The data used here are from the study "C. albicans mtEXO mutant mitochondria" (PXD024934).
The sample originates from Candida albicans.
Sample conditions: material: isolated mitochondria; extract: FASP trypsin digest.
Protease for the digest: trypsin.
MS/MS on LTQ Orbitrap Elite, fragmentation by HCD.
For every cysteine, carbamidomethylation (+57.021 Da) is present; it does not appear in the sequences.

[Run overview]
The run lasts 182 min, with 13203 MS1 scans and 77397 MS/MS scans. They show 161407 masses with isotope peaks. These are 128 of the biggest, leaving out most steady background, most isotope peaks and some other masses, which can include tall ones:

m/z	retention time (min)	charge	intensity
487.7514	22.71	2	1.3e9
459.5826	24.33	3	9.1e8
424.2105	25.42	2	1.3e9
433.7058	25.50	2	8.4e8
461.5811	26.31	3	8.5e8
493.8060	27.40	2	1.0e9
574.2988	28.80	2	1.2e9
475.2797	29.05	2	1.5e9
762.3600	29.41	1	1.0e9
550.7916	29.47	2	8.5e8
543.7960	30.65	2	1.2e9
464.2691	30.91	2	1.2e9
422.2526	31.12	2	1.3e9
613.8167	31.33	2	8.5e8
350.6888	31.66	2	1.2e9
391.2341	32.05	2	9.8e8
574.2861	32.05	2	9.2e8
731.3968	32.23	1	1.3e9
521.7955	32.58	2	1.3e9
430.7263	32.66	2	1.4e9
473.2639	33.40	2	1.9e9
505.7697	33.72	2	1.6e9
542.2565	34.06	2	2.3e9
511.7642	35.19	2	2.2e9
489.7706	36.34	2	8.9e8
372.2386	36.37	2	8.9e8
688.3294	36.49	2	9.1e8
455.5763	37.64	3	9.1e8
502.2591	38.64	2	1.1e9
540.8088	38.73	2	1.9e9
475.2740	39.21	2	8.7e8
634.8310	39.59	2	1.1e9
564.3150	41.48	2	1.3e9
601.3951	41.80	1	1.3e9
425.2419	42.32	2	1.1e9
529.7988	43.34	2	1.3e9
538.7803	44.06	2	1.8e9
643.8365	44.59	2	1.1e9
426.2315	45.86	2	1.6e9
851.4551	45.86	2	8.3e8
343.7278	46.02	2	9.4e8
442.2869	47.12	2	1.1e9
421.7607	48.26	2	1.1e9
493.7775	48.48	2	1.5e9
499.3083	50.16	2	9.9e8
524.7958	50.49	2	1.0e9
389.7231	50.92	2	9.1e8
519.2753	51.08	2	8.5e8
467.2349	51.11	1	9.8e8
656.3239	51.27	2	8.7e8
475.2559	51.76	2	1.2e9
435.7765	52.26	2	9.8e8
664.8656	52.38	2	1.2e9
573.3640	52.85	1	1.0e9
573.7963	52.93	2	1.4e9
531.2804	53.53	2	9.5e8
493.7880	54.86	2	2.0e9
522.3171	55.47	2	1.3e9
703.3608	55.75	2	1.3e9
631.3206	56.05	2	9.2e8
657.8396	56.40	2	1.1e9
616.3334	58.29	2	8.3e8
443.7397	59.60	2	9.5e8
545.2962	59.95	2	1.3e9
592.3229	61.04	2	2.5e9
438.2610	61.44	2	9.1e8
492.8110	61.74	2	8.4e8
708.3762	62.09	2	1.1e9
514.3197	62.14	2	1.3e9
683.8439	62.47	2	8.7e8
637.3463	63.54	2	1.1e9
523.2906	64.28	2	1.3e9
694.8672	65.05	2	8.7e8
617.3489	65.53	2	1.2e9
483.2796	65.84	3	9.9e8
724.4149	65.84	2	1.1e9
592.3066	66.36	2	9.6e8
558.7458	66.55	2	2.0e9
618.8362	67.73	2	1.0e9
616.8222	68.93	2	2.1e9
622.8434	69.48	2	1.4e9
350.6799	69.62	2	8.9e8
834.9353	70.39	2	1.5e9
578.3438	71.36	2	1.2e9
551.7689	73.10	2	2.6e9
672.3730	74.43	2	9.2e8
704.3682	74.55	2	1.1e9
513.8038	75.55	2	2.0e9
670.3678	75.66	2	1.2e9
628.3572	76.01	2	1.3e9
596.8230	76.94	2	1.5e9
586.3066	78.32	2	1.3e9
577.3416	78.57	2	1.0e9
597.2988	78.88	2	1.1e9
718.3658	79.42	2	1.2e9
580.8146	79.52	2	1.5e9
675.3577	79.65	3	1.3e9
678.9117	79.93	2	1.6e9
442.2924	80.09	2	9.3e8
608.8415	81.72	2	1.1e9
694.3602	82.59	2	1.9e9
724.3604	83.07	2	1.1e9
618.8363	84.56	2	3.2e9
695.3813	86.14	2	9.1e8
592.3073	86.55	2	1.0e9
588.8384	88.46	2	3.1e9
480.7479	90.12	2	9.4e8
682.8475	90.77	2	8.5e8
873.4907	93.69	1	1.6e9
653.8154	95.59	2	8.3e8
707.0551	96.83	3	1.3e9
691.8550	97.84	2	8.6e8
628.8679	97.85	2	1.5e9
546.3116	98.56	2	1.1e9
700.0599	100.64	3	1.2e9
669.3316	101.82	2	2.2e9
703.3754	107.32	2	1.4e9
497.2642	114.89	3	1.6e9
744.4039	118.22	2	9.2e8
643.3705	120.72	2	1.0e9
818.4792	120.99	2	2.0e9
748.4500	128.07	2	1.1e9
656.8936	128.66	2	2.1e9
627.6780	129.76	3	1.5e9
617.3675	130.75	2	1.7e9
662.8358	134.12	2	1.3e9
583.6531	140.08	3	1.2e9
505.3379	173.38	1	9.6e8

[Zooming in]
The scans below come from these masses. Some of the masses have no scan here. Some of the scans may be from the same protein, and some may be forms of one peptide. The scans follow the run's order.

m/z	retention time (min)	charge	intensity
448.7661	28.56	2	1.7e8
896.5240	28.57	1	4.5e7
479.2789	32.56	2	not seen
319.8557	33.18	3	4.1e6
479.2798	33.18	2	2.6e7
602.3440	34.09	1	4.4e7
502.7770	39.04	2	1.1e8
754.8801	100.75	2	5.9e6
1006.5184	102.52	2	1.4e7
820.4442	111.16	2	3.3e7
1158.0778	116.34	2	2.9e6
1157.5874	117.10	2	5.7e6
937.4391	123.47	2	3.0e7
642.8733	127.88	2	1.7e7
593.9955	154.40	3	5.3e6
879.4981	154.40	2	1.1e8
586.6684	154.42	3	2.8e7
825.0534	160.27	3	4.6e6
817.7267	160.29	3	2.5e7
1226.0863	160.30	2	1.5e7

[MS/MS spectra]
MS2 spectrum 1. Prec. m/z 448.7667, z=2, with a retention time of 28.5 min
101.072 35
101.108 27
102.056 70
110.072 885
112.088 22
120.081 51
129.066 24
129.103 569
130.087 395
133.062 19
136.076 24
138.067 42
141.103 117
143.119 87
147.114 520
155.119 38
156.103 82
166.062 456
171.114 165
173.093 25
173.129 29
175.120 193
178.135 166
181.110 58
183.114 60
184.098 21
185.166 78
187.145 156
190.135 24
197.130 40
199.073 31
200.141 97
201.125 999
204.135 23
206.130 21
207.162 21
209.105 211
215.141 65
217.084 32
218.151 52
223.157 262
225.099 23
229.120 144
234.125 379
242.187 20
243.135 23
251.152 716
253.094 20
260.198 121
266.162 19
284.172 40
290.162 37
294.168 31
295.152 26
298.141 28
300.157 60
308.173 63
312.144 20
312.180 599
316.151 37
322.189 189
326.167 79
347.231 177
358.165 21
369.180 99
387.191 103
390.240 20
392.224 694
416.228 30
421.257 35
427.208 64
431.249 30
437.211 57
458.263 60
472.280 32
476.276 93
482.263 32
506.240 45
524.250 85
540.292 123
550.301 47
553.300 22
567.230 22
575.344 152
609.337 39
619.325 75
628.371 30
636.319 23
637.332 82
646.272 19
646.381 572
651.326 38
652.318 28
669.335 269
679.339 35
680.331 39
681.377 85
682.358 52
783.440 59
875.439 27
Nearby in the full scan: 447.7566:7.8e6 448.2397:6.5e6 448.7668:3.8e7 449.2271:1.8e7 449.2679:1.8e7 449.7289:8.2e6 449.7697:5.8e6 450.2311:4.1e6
Proposed peptide: LHAVESLK
Confidence: 0.99
Competing matches: n/a
Peak annotations: imm(K) at 101.108 | imm(E) at 102.056 | imm(H) at 110.072 | y1-H2O+ at 129.103 | y1-NH3+ at 130.087 | internal AV-CO at 143.119 | y1+ at 147.114 | internal AV at 171.114 | internal SL-CO at 173.129 | internal HA-CO at 181.110 | internal SL-H2O at 183.114 | internal ES-H2O at 199.073 | internal SL at 201.125 | internal HA at 209.105 | internal ES at 217.084 | a2+ at 223.157 | y2-H2O+ at 242.187 | b2+ at 251.152 | y2+ at 260.198 | internal VES-H2O at 298.141 | internal AVE at 300.157 | internal HAV at 308.173 | internal VES at 316.151 | b3+ at 322.189 | y3+ at 347.231 | internal AVES at 387.191 | y7++ at 392.224 | b4+ at 421.257 | y4-H2O+ at 458.263 | y4+ at 476.276 | b5+ at 550.301 | y5+ at 575.344 | a6+ at 609.337 | b6-H2O+ at 619.325 | y6-H2O+ at 628.371 | b6+ at 637.332 | y6+ at 646.381 | y7+ at 783.440
Likely interfering peptide: DIEIDHR, 2+, precursor 449.23. Ions: y1+ at 175.120 | b2+ at 229.120 | y2+ at 312.180 | b3+ at 358.165 | y3+ at 427.208 | y4+ at 540.292 | y5+ at 669.335

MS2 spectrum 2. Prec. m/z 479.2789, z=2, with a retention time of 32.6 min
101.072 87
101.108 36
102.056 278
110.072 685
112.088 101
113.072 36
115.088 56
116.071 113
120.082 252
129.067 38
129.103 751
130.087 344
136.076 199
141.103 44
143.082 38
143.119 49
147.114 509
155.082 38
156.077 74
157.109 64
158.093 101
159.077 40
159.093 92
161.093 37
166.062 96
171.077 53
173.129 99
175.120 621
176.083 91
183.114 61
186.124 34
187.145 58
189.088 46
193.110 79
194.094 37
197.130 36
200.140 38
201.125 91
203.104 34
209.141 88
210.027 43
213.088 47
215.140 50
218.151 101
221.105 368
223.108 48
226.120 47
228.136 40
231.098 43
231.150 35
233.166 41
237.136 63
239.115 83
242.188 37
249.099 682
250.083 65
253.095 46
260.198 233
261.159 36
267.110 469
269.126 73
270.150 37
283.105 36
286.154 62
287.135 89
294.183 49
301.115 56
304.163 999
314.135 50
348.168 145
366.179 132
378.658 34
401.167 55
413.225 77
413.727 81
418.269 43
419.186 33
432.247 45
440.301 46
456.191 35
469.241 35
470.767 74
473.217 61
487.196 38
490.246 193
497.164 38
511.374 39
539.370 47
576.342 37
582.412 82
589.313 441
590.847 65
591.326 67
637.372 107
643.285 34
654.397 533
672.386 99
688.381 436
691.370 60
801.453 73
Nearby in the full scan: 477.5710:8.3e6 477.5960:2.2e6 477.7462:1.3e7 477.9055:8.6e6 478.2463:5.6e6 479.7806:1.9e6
Proposed peptide: RGLLVDER
Confidence: 0.99
Competing matches: n/a
Peak annotations: imm(E) at 102.056 | imm(R-NH3) at 112.088 | y1-H2O+ at 157.109 | y1-NH3+ at 158.093 | y1+ at 175.120 | y2-H2O+ at 286.154 | y2-NH3+ at 287.135 | y2+ at 304.163 | b4+ at 440.301 | precursor-NH3++ at 470.767 | a5+ at 511.374 | b5+ at 539.370 | b6-NH3+ at 637.372 | b6+ at 654.397 | y7+ at 801.453

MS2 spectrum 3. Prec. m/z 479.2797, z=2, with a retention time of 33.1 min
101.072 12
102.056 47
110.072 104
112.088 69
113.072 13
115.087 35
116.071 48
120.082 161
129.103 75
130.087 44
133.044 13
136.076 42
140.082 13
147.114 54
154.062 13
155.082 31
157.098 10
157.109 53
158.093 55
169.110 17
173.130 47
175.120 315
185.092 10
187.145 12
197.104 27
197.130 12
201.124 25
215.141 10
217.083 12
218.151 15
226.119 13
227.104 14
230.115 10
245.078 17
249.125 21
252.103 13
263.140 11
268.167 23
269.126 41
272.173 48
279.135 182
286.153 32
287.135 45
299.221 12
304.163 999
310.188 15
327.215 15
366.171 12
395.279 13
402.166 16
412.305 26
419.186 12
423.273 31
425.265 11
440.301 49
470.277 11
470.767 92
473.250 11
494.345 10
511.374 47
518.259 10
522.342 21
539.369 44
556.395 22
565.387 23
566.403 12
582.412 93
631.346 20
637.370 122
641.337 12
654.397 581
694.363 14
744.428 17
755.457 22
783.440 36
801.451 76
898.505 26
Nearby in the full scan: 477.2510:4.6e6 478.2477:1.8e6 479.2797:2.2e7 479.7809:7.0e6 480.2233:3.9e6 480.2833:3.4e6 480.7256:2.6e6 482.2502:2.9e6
Same precursor as scan 2. Recurring here: that scan's b4+, b5+, b6+, y1+, y2+ and y7+.
Proposed peptide: RGLLVDER
Confidence: 0.99
Competing matches: n/a
Peak annotations: imm(E) at 102.056 | imm(R-NH3) at 112.088 | y1-H2O+ at 157.109 | y1-NH3+ at 158.093 | y1+ at 175.120 | b2-NH3+ at 197.104 | internal DE-CO at 217.083 | internal DE at 245.078 | y2-H2O+ at 286.153 | y2-NH3+ at 287.135 | a3+ at 299.221 | y2+ at 304.163 | b3-NH3+ at 310.188 | b3+ at 327.215 | y3-NH3+ at 402.166 | a4+ at 412.305 | y3+ at 419.186 | b4-NH3+ at 423.273 | b4+ at 440.301 | precursor-H2O++ at 470.277 | precursor-NH3++ at 470.767 | a5+ at 511.374 | y4+ at 518.259 | b5-NH3+ at 522.342 | b5+ at 539.369 | y5+ at 631.346 | b6-NH3+ at 637.370 | b6+ at 654.397 | y6+ at 744.428 | b7+ at 783.440 | y7+ at 801.451

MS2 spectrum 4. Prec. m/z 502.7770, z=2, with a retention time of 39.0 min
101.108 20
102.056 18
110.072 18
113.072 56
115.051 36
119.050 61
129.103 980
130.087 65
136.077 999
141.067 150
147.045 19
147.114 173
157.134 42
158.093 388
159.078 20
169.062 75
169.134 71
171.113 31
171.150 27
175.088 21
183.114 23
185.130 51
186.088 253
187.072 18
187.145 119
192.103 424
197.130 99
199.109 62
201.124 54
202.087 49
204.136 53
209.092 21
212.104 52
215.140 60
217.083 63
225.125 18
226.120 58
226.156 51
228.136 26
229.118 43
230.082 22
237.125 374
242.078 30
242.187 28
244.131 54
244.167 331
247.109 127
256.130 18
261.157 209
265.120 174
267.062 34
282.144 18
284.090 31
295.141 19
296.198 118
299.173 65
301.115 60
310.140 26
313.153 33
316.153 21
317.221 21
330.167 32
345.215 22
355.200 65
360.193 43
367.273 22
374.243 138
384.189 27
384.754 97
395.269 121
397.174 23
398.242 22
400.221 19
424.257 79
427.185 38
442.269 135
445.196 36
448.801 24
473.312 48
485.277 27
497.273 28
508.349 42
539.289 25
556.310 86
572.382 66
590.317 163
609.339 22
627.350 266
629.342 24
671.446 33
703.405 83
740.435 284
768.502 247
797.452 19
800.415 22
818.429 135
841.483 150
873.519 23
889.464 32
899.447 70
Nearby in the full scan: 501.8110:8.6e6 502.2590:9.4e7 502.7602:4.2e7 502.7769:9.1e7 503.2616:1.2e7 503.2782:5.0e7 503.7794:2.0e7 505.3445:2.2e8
Proposed peptide: YTIANPTPK
Confidence: 0.99
Competing matches: n/a
Peak annotations: imm(K) at 101.108 | y1-H2O+ at 129.103 | y1-NH3+ at 130.087 | imm(Y) at 136.077 | y1+ at 147.114 | y2-H2O+ at 226.156 | a2+ at 237.125 | y2+ at 244.167 | b2-H2O+ at 247.109 | b2+ at 265.120 | internal NPT-H2O at 295.141 | internal IAN at 299.173 | internal NPT at 313.153 | y3+ at 345.215 | b3-H2O+ at 360.193 | internal ANPT at 384.189 | internal TIAN at 400.221 | y4-H2O+ at 424.257 | y4+ at 442.269 | y5-NH3+ at 539.289 | y5+ at 556.310 | y6-H2O+ at 609.339 | y6+ at 627.350 | y7+ at 740.435 | y8+ at 841.483
Likely interfering peptide: NADLSELNK, 2+, precursor 502.26. Ions: b2+ at 186.088 | y2+ at 261.157 | b3+ at 301.115 | y3+ at 374.243 | y5+ at 590.317 | y6+ at 703.405 | y7+ at 818.429 | y8+ at 889.464

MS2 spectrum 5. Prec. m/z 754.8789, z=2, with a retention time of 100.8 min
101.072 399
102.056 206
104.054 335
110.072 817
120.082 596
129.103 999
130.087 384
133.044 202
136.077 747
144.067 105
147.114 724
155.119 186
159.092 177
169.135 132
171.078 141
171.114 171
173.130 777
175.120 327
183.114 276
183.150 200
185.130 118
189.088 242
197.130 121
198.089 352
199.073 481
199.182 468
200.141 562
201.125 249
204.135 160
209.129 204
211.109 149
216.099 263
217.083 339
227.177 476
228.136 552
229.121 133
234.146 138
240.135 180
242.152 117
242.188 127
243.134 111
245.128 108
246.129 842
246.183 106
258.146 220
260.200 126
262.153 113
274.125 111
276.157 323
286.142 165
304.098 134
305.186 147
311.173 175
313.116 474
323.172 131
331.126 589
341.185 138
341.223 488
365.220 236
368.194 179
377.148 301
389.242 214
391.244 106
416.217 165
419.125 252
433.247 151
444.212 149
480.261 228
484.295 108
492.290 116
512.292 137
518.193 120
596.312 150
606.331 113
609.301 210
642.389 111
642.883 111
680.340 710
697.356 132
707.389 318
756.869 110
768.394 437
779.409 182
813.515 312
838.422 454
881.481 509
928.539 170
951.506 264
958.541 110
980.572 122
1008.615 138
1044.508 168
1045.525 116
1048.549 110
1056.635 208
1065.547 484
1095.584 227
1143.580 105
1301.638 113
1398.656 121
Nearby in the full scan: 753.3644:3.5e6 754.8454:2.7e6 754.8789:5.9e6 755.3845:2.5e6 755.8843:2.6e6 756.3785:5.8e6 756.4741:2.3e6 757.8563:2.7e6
Proposed peptide: DTNINLMTNTMIK
Confidence: 0.99
Competing matches: n/a
Peak annotations: imm(M) at 104.054 | y1-H2O+ at 129.103 | y1-NH3+ at 130.087 | y1+ at 147.114 | a2+ at 189.088 | b2-H2O+ at 199.073 | b2+ at 217.083 | y2-H2O+ at 242.188 | y2+ at 260.200 | b3-H2O+ at 313.116 | b3+ at 331.126 | internal INL at 341.223 | y3+ at 391.244 | a4+ at 416.217 | b4+ at 444.212 | y4+ at 492.290 | y5+ at 606.331 | y12++ at 697.356 | y6+ at 707.389 | y7+ at 838.422 | y8+ at 951.506 | y9+ at 1065.547

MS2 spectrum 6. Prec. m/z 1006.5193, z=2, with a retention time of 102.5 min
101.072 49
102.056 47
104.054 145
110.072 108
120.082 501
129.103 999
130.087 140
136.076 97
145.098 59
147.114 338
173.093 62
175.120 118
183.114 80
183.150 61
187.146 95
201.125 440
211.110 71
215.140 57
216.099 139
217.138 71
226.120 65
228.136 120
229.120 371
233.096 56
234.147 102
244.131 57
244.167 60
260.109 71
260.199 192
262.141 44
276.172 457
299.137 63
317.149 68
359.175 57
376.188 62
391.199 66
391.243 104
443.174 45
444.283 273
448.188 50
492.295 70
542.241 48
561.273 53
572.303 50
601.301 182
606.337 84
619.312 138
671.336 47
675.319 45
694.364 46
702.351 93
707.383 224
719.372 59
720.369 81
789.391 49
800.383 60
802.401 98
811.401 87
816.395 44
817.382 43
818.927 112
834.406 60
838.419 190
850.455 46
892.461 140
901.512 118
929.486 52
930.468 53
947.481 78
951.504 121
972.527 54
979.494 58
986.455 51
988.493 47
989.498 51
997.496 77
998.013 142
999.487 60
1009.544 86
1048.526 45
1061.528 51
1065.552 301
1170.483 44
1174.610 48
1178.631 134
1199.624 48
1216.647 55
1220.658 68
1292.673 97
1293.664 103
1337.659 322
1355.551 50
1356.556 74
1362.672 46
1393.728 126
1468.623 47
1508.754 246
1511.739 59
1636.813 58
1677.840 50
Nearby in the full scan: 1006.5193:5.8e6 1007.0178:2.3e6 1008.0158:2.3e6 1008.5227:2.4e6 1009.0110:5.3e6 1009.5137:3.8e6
Compared with scan 5, the neutral mass is about 503.28 Da heavier. Recurring here: that scan's y2+, y3+, y4+, y5+, y6+, y7+, y8+ and y9+. Moved by the same mass: that scan's b2+ to 720.369 (b6+ here), b3+ to 834.406 (b7+ here), b4+ to 947.481 (b8+ here).
Proposed peptide: EVFKDTNINLMTNTMIK
Confidence: 0.99
Competing matches: n/a
Peak annotations: a1+ at 102.056 | imm(M) at 104.054 | imm(F) at 120.082 | y1-H2O+ at 129.103 | y1-NH3+ at 130.087 | y1+ at 147.114 | a2+ at 201.125 | b2-H2O+ at 211.110 | internal TN at 216.099 | internal NI at 228.136 | b2+ at 229.120 | internal MT at 233.096 | internal KD at 244.131 | y2+ at 260.199 | internal FK at 276.172 | internal TNT-H2O at 299.137 | internal TNT at 317.149 | internal NLM at 359.175 | b3+ at 376.188 | internal FKD at 391.199 | y3+ at 391.243 | internal MTNT at 448.188 | y4+ at 492.295 | b5-H2O+ at 601.301 | y5+ at 606.337 | b5+ at 619.312 | b6-H2O+ at 702.351 | y6+ at 707.383 | b6+ at 720.369 | b14-H2O++ at 802.401 | b14++ at 811.401 | b7-H2O+ at 816.395 | b7-NH3+ at 817.382 | y14++ at 818.927 | b7+ at 834.406 | y7+ at 838.419 | y15++ at 892.461 | b8-H2O+ at 929.486 | b8-NH3+ at 930.468 | b8+ at 947.481 | y8+ at 951.504 | precursor-NH3++ at 998.013 | y9-NH3+ at 1048.526 | b9+ at 1061.528 | y9+ at 1065.552 | b10+ at 1174.610 | y10+ at 1178.631 | y11+ at 1292.673 | y12+ at 1393.728 | y13+ at 1508.754

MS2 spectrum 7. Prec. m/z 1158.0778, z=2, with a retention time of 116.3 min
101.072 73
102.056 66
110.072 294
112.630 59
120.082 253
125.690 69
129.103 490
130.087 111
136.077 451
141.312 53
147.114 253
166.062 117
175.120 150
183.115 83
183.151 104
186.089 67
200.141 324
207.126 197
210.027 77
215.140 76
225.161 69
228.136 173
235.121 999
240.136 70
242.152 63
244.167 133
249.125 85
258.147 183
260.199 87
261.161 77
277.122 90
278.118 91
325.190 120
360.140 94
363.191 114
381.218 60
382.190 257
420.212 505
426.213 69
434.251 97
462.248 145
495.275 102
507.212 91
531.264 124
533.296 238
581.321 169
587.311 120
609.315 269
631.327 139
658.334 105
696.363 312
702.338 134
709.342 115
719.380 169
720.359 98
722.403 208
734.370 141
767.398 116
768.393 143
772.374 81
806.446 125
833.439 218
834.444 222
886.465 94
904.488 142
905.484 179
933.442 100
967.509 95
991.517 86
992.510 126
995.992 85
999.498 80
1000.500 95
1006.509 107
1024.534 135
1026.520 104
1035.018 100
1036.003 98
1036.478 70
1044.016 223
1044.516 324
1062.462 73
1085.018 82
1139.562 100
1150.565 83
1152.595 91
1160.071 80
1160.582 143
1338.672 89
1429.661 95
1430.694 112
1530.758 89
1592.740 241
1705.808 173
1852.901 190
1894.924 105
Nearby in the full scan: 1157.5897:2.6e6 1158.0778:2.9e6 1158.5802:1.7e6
Proposed peptide: NLPHFIYN[+0.9840]YQGSLAYIGSEK
Confidence: 0.95
Competing matches: n/a
Peak annotations: imm(Q) at 101.072 | imm(E) at 102.056 | imm(H) at 110.072 | imm(F) at 120.082 | y1-H2O+ at 129.103 | y1-NH3+ at 130.087 | imm(Y) at 136.077 | y1+ at 147.114 | a2+ at 200.141 | b2+ at 228.136 | y2-H2O+ at 258.147 | b3+ at 325.190 | y3+ at 363.191 | internal PHF at 382.190 | y4+ at 420.212 | a4+ at 434.251 | b4+ at 462.248 | internal LPHF at 495.275 | y5+ at 533.296 | a5+ at 581.321 | b5+ at 609.315 | y12++ at 658.334 | y6+ at 696.363 | b12-H2O++ at 709.342 | b6+ at 722.403 | y7+ at 767.398 | y9+ at 967.509 | y17++ at 995.992 | b8+ at 1000.500 | y10+ at 1024.534 | y18-NH3++ at 1036.003 | y18++ at 1044.516 | b19++ at 1085.018 | y11+ at 1152.595 | y13+ at 1430.694 | b13-H2O+ at 1530.758

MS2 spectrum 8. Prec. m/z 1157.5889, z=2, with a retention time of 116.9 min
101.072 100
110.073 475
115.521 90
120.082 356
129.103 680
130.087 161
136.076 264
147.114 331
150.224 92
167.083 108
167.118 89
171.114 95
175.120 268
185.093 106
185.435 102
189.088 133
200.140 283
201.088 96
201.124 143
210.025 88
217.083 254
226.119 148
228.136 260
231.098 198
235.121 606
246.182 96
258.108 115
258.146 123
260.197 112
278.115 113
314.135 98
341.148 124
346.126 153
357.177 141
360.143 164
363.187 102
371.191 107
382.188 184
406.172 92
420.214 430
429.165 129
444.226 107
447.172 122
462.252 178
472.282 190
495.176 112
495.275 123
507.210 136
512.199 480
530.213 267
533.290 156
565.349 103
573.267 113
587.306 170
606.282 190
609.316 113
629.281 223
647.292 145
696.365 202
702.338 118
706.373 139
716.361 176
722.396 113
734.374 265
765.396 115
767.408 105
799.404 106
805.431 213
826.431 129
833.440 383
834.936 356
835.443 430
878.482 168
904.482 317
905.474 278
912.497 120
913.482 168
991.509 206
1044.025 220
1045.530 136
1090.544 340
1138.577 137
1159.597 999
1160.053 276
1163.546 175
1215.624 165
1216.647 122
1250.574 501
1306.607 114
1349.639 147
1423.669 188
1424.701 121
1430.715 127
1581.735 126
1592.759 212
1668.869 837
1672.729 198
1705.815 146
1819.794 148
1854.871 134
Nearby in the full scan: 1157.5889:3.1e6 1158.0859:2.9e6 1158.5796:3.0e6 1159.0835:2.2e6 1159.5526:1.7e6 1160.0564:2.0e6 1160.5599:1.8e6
Relative to scan 7, the neutral mass is about 0.98 Da lighter. Shared peaks include that scan's b5+, b6+, y1+, y3+, y4+, y5+, y6+ and y7+. Moved by the same mass, divided by the ion's charge: that scan's y18++ to 1044.025.
Proposed peptide: NLPHFIYNYQGSLAYIGSEK
Confidence: 0.99
Competing matches: n/a
Peak annotations: imm(Q) at 101.072 | imm(H) at 110.073 | imm(F) at 120.082 | y1-H2O+ at 129.103 | y1-NH3+ at 130.087 | imm(Y) at 136.076 | y1+ at 147.114 | a2+ at 200.140 | b2+ at 228.136 | y2-H2O+ at 258.146 | y3+ at 363.187 | internal PHF at 382.188 | internal NYQ at 406.172 | y4+ at 420.214 | b4+ at 462.252 | internal LPHF at 495.275 | y5+ at 533.290 | b5+ at 609.316 | y6+ at 696.365 | b6+ at 722.396 | b13-H2O++ at 765.396 | y7+ at 767.408 | y18++ at 1044.025 | y14+ at 1592.759 | y15+ at 1705.815

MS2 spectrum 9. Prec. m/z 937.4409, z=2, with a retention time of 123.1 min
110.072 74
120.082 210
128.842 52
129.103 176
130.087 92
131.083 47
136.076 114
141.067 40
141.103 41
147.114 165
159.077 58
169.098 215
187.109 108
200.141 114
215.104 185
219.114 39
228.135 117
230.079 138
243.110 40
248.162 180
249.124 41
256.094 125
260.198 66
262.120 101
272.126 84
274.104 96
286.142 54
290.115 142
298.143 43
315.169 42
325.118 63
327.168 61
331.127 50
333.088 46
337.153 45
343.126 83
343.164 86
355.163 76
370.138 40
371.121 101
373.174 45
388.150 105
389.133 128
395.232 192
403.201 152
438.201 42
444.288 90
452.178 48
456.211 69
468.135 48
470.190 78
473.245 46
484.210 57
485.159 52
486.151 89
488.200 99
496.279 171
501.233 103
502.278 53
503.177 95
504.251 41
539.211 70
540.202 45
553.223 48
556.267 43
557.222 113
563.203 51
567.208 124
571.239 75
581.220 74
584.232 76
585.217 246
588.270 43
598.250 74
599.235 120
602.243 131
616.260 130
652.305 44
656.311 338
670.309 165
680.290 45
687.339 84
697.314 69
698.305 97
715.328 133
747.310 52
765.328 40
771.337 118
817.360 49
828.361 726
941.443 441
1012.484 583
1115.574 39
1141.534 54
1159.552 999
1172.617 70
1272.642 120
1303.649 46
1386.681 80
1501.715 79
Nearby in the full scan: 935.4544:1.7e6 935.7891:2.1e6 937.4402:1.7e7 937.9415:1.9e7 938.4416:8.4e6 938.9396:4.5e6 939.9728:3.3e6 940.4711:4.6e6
Proposed peptide: VDGTDNIFALGDCTFTK
Confidence: 0.99
Competing matches: n/a
Peak annotations: imm(F) at 120.082 | y1-H2O+ at 129.103 | y1-NH3+ at 130.087 | internal GT-CO at 131.083 | internal GT-H2O at 141.067 | y1+ at 147.114 | internal GT at 159.077 | a2+ at 187.109 | internal NI-CO at 200.141 | b2+ at 215.104 | internal FA at 219.114 | internal NI at 228.135 | internal DN at 230.079 | y2+ at 248.162 | internal TF at 249.124 | internal DGT-H2O at 256.094 | b3+ at 272.126 | internal DGT at 274.104 | internal LGD at 286.142 | internal TDN at 331.127 | internal GDC at 333.088 | internal DNI at 343.164 | b4-H2O+ at 355.163 | b4+ at 373.174 | internal GTDN at 388.150 | internal DGTD at 389.133 | y3+ at 395.232 | b5-H2O+ at 470.190 | b5+ at 488.200 | y4+ at 496.279 | b6-H2O+ at 584.232 | b6-NH3+ at 585.217 | b6+ at 602.243 | y5+ at 656.311 | a7+ at 687.339 | b7-H2O+ at 697.314 | b7-NH3+ at 698.305 | b7+ at 715.328 | y6+ at 771.337 | y7+ at 828.361 | y8+ at 941.443 | y9+ at 1012.484 | y10-H2O+ at 1141.534 | y10+ at 1159.552 | y11+ at 1272.642 | y12+ at 1386.681 | y13+ at 1501.715

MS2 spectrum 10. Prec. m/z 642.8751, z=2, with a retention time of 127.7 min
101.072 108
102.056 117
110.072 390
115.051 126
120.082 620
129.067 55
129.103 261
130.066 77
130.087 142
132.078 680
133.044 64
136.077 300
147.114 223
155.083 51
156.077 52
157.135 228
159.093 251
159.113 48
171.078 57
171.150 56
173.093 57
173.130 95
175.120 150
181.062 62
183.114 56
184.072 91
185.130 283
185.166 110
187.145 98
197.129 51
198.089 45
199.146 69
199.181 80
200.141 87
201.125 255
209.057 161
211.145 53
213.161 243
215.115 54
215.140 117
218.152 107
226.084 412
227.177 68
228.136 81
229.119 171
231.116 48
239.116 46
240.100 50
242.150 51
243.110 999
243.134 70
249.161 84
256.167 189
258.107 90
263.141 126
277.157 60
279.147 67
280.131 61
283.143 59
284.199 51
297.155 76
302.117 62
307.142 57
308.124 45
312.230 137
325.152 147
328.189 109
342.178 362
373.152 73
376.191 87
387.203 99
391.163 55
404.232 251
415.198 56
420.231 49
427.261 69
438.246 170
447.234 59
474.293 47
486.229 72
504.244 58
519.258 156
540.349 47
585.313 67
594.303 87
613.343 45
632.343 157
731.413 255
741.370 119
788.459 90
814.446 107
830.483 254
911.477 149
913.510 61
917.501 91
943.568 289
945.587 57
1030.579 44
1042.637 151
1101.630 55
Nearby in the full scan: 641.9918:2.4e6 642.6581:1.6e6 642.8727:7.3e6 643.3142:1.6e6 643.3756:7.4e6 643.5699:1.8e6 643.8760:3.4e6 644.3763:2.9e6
Proposed peptide: NQVLVVLDWAK
Confidence: 0.99
Competing matches: n/a
Peak annotations: imm(Q) at 101.072 | y1-H2O+ at 129.103 | y1-NH3+ at 130.087 | y1+ at 147.114 | imm(W) at 159.093 | y2-H2O+ at 200.141 | y2-NH3+ at 201.125 | a2+ at 215.115 | y2+ at 218.152 | b2-NH3+ at 226.084 | b2+ at 243.110 | internal VLV at 312.230 | b3-NH3+ at 325.152 | internal VLD at 328.189 | b3+ at 342.178 | internal DWA at 373.152 | y3-NH3+ at 387.203 | y3+ at 404.232 | internal LDW at 415.198 | internal VVLD at 427.261 | y4+ at 519.258 | y5+ at 632.343 | y6+ at 731.413 | y7+ at 830.483 | y8+ at 943.568 | y9+ at 1042.637
Likely interfering peptide: IAALESAGVVVEK, 2+, precursor 643.38. Ions: b2+ at 185.130 | b3+ at 256.167 | y4+ at 474.293 | y8+ at 788.459 | y9+ at 917.501 | y10+ at 1030.579 | y11+ at 1101.630

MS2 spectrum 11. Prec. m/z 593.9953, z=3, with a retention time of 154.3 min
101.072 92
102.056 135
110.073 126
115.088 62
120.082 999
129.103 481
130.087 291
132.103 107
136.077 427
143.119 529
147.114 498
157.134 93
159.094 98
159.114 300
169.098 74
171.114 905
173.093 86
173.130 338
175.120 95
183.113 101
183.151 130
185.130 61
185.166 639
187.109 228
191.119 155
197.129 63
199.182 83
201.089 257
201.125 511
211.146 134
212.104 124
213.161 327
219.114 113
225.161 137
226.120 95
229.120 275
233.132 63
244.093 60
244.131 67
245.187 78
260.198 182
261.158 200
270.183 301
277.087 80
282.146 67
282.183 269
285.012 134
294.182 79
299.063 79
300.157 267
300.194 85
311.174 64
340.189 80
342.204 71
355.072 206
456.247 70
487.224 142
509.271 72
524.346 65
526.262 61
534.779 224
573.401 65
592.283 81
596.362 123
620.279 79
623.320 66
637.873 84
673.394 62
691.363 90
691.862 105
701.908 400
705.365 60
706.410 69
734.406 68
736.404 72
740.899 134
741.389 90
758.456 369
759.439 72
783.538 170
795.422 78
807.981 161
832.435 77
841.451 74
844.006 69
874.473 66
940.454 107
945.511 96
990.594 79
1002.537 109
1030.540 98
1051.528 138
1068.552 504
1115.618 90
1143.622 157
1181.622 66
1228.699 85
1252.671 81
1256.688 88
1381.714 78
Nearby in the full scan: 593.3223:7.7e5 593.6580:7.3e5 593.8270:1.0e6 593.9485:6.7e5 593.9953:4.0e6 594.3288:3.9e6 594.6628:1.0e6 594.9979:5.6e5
Proposed peptide: unassigned

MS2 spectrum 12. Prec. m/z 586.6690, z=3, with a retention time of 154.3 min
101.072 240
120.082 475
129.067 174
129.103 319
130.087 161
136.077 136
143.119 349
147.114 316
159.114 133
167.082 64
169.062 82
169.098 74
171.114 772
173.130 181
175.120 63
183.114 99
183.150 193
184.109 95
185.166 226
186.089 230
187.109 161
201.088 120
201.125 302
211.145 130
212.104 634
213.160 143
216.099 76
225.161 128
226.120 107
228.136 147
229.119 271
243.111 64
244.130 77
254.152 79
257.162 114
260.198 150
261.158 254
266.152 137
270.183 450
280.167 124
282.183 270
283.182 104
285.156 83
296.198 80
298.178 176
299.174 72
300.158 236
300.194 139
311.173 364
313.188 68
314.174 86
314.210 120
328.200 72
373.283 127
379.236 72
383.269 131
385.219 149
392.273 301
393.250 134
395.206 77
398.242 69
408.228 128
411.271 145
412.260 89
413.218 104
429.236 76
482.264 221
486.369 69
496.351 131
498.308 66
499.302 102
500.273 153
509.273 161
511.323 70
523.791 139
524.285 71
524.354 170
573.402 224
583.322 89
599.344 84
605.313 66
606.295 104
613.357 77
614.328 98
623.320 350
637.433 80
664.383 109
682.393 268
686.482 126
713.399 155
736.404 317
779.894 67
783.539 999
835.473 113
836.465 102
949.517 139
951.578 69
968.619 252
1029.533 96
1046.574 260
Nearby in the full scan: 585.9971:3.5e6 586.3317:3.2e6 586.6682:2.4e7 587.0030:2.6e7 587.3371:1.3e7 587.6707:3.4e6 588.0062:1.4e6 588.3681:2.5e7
Proposed peptide: VSLVEALPNVLNTFNK
Confidence: 0.99
Competing matches: n/a
Peak annotations: imm(F) at 120.082 | y1-H2O+ at 129.103 | y1-NH3+ at 130.087 | y1+ at 147.114 | a2+ at 159.114 | b2-H2O+ at 169.098 | b2+ at 187.109 | y2-NH3+ at 244.130 | y2+ at 261.158 | b3-H2O+ at 282.183 | internal VEA at 300.158 | b3+ at 300.194 | internal PNV at 311.173 | internal EAL at 314.174 | y3+ at 408.228 | internal SLVE at 429.236 | y4+ at 509.273 | y9++ at 523.791 | b6+ at 599.344 | y5-H2O+ at 605.313 | y5-NH3+ at 606.295 | y5+ at 623.320 | y6+ at 736.404 | y7+ at 835.473 | y8+ at 949.517 | y9+ at 1046.574

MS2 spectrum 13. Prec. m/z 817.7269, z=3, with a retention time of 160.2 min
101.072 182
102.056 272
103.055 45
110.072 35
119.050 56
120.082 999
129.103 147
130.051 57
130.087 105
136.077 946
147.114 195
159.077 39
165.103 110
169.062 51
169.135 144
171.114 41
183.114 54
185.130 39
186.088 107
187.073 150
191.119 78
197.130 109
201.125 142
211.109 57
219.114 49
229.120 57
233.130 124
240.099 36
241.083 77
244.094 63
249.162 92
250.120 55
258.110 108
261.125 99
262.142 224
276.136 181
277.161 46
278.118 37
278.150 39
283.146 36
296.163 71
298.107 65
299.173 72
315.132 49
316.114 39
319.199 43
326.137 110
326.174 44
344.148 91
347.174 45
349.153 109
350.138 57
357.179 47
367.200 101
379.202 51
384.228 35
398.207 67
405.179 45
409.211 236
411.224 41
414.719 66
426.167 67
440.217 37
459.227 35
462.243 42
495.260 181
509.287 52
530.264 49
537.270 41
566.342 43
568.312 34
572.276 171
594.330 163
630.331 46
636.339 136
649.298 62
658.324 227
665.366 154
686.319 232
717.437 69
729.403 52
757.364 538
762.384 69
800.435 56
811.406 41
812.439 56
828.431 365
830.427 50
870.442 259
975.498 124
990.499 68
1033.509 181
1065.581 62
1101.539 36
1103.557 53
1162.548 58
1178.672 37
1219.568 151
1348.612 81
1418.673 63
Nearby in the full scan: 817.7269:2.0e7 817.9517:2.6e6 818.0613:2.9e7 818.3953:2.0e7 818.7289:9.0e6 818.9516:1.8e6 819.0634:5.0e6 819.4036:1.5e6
Proposed peptide: YPPTAQVAFQEGEYLANYFDK
Confidence: 0.99
Competing matches: n/a
Peak annotations: imm(Q) at 101.072 | imm(E) at 102.056 | imm(F) at 120.082 | y1-H2O+ at 129.103 | y1-NH3+ at 130.087 | imm(Y) at 136.077 | y1+ at 147.114 | internal EG-CO at 159.077 | internal EG-H2O at 169.062 | internal VA at 171.114 | internal LA at 185.130 | internal AN at 186.088 | internal EG at 187.073 | internal AF-CO at 191.119 | internal AF at 219.114 | a2+ at 233.130 | internal QE-H2O at 240.099 | internal NY-CO at 250.120 | internal QE at 258.110 | b2+ at 261.125 | y2+ at 262.142 | internal FQ at 276.136 | internal NY at 278.118 | internal PPT-H2O at 278.150 | internal PPT at 296.163 | internal EGE-H2O at 298.107 | internal AQV at 299.173 | internal QEG at 315.132 | internal EGE at 316.114 | internal AFQ at 347.174 | internal ANY at 349.153 | internal GEY at 350.138 | internal PPTA at 367.200 | internal PTAQ at 398.207 | internal FQE at 405.179 | y3+ at 409.211 | internal YFD at 426.167 | b4+ at 459.227 | internal PPTAQ at 495.260 | b5+ at 530.264 | internal PTAQVA at 568.312 | y4+ at 572.276 | internal PPTAQV at 594.330 | a6+ at 630.331 | b6+ at 658.324 | y5+ at 686.319 | y6+ at 757.364 | a8+ at 800.435 | b8-NH3+ at 811.406 | b8+ at 828.431 | y7+ at 870.442 | b9+ at 975.498 | y8+ at 1033.509 | b10+ at 1103.557 | y9+ at 1162.548 | y10+ at 1219.568 | y11+ at 1348.612 | b13+ at 1418.673

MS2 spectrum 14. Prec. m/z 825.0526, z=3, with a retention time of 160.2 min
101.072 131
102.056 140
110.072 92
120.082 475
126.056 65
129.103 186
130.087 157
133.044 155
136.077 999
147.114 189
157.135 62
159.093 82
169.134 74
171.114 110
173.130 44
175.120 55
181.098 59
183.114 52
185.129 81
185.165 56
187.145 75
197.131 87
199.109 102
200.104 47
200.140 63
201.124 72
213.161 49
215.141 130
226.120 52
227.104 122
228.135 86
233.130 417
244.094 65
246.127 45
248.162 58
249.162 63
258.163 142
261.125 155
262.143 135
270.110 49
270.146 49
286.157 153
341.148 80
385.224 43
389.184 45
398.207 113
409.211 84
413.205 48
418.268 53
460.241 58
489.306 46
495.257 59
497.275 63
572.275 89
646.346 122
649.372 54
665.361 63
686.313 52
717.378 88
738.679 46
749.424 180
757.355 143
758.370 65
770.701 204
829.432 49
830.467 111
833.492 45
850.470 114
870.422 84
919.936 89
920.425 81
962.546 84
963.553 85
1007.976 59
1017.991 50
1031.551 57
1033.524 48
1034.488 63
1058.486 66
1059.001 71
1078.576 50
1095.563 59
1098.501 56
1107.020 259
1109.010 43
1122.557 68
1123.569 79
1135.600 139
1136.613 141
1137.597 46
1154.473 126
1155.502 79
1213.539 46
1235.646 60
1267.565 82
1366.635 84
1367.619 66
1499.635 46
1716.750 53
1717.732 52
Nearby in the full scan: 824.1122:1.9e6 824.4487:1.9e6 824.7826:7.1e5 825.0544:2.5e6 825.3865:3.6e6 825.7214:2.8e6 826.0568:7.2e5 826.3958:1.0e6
Compared with scan 13, this peptide measures about 21.98 Da heavier. The peaks in common include that scan's b2+, y1+, y2+, y3+, y4+, y5+, y6+ and y7+.
Proposed peptide: YPPTAQVAFQEGEYLANYFDK + a sodium ion in place of a proton (+21.982 Da) (site open)
Confidence: 0.90
Competing matches: n/a
Peak annotations: imm(Q) at 101.072 | imm(E) at 102.056 | imm(F) at 120.082 | y1-H2O+ at 129.103 | y1-NH3+ at 130.087 | imm(Y) at 136.077 | y1+ at 147.114 | a2+ at 233.130 | b2+ at 261.125 | y2+ at 262.143 | internal PTA at 270.146 | internal PTAQ at 398.207 | y3+ at 409.211 | internal PPTAQ at 495.257 | internal PTAQV at 497.275 | y4+ at 572.275 | y5+ at 686.313 | y6+ at 757.355 | y20+++ at 770.701 | y7+ at 870.422 | y17++ at 1007.976 | y18++ at 1058.486 | y19-NH3++ at 1098.501 | y19++ at 1107.020 | y14+ at 1716.750

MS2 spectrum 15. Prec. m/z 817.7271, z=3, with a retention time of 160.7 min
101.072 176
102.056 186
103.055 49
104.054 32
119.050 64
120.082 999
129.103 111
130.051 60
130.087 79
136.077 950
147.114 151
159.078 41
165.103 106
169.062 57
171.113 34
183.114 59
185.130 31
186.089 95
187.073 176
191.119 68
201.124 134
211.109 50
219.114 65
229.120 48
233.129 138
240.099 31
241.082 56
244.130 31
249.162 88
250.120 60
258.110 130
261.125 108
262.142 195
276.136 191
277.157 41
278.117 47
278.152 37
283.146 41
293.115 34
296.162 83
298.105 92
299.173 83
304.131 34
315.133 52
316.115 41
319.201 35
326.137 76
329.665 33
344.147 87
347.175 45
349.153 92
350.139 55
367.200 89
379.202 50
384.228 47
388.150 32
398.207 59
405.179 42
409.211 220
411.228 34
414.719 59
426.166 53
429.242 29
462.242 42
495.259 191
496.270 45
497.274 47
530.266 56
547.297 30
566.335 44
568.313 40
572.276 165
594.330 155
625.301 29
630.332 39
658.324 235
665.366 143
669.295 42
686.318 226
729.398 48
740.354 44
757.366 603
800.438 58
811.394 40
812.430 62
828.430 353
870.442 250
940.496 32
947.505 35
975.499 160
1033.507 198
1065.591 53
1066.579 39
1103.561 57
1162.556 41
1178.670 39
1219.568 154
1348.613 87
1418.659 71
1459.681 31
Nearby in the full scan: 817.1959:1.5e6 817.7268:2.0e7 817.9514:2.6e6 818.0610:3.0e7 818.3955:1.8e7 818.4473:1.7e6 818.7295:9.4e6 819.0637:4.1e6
The same precursor as scan 13. Recurring here: that scan's y3+, y4+, y5+, y7+, y8+, y9+, y10+ and y11+.
Proposed peptide: YPPTAQVAFQEGEYLANYFDK
Confidence: 0.99
Competing matches: n/a
Peak annotations: imm(Q) at 101.072 | imm(E) at 102.056 | imm(F) at 120.082 | y1-H2O+ at 129.103 | y1-NH3+ at 130.087 | imm(Y) at 136.077 | y1+ at 147.114 | internal EG-CO at 159.078 | internal EG-H2O at 169.062 | internal VA at 171.113 | internal LA at 185.130 | internal AN at 186.089 | internal EG at 187.073 | internal AF-CO at 191.119 | internal AF at 219.114 | a2+ at 233.129 | internal QE-H2O at 240.099 | y2-H2O+ at 244.130 | internal YL-CO at 249.162 | internal NY-CO at 250.120 | internal QE at 258.110 | b2+ at 261.125 | y2+ at 262.142 | internal FQ at 276.136 | internal YL at 277.157 | internal NY at 278.117 | internal PPT-H2O at 278.152 | internal EY at 293.115 | internal PPT at 296.162 | internal EGE-H2O at 298.105 | internal AQV at 299.173 | internal QEG at 315.133 | internal EGE at 316.115 | internal AFQ at 347.175 | internal ANY at 349.153 | internal GEY at 350.139 | internal PPTA at 367.200 | internal PTAQ at 398.207 | internal FQE at 405.179 | y3+ at 409.211 | internal YFD at 426.166 | internal PPTAQ at 495.259 | internal PTAQV at 497.274 | b5+ at 530.266 | internal PTAQVA at 568.313 | y4+ at 572.276 | internal PPTAQV at 594.330 | a6+ at 630.332 | b6+ at 658.324 | y5-NH3+ at 669.295 | y5+ at 686.318 | a8+ at 800.438 | b8+ at 828.430 | y7+ at 870.442 | a9+ at 947.505 | b9+ at 975.499 | y8+ at 1033.507 | b10+ at 1103.561 | y9+ at 1162.556 | y10+ at 1219.568 | y11+ at 1348.613 | b13+ at 1418.659

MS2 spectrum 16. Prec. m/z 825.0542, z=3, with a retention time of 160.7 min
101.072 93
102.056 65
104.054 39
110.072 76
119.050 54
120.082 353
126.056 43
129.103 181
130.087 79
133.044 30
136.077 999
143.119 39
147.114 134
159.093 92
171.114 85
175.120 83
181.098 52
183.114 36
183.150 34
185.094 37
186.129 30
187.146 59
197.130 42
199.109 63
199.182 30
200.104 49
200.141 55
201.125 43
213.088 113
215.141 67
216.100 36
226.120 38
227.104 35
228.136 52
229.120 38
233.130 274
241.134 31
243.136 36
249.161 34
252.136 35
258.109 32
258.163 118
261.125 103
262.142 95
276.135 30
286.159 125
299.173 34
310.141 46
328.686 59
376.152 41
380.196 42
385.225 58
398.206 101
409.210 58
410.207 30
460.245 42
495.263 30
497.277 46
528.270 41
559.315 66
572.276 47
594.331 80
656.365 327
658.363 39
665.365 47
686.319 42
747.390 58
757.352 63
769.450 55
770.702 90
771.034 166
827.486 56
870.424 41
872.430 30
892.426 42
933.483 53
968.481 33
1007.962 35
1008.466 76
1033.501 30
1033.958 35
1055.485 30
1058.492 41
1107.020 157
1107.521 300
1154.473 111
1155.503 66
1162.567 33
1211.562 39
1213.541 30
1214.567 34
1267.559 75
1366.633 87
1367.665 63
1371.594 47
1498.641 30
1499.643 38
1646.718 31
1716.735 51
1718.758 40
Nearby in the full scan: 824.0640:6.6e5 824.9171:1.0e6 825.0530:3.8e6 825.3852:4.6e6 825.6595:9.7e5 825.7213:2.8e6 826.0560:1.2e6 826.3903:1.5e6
The same precursor as scan 14. A modification may sit on another residue here, which would move the fragments between the two sites. The peaks in common include that scan's y4+, y5+, y6+, y14+, y17++, y18++, y19++ and y20+++.
Proposed peptide: YPPTAQVAFQEGEYLANYFDK with a sodium ion in place of a proton (+21.982 Da) (unlocalised)
Confidence: 0.90
Competing matches: n/a
Peak annotations: imm(Q) at 101.072 | imm(E) at 102.056 | imm(F) at 120.082 | y1-H2O+ at 129.103 | y1-NH3+ at 130.087 | imm(Y) at 136.077 | y1+ at 147.114 | a2+ at 233.130 | b2+ at 261.125 | y2+ at 262.142 | internal AQV at 299.173 | internal PTAQ at 398.206 | y3+ at 409.210 | internal PTAQV at 497.277 | y4+ at 572.276 | internal PPTAQV at 594.331 | y5+ at 686.319 | y6+ at 757.352 | y20+++ at 770.702 | y20+++ isotope at 771.034 | y17++ at 1007.962 | y17++ isotope at 1008.466 | y8+ at 1033.501 | y18++ at 1058.492 | y19++ at 1107.020 | y19++ isotope at 1107.521 | y9+ at 1162.567 | y12+ at 1498.641 | y12+ isotope at 1499.643 | y14+ at 1716.735

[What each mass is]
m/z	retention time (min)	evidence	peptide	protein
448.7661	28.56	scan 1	LHAVESLK	NDE1
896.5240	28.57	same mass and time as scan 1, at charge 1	LHAVESLK	NDE1
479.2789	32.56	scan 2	RGLLVDER	NDE1
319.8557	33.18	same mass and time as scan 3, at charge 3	RGLLVDER	NDE1
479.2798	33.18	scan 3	RGLLVDER	NDE1
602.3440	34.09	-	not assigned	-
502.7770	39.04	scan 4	YTIANPTPK	NDE1
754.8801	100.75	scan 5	DTNINLMTNTMIK	NDE1
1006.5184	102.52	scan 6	EVFKDTNINLMTNTMIK	NDE1
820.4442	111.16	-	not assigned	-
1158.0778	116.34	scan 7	NLPHFIYN[+0.9840]YQGSLAYIGSEK	NDE1
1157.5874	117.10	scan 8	NLPHFIYNYQGSLAYIGSEK	NDE1
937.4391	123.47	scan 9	VDGTDNIFALGDCTFTK	NDE1
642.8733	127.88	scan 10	NQVLVVLDWAK	NDE1
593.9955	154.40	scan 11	not assigned	-
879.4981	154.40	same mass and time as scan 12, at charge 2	VSLVEALPNVLNTFNK	NDE1
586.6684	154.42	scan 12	VSLVEALPNVLNTFNK	NDE1
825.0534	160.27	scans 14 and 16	YPPTAQVAFQEGEYLANYFDK plus a sodium ion in place of a proton (+21.982 Da), site not determined	NDE1
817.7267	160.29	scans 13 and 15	YPPTAQVAFQEGEYLANYFDK	NDE1
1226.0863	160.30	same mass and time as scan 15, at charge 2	YPPTAQVAFQEGEYLANYFDK	NDE1

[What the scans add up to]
- Scans 1, 2, 3, 4, 5, 6, 7, 8, 9, 10, 12, 13, 14, 15 and 16: 10 peptides of NADH:ubiquinone reductase (non-electrogenic) (NDE1, Q5AEC9). These scans cover residues 323-338, 346-362, 417-424, 427-481, 497-516 and 553-563 of its 574 residues.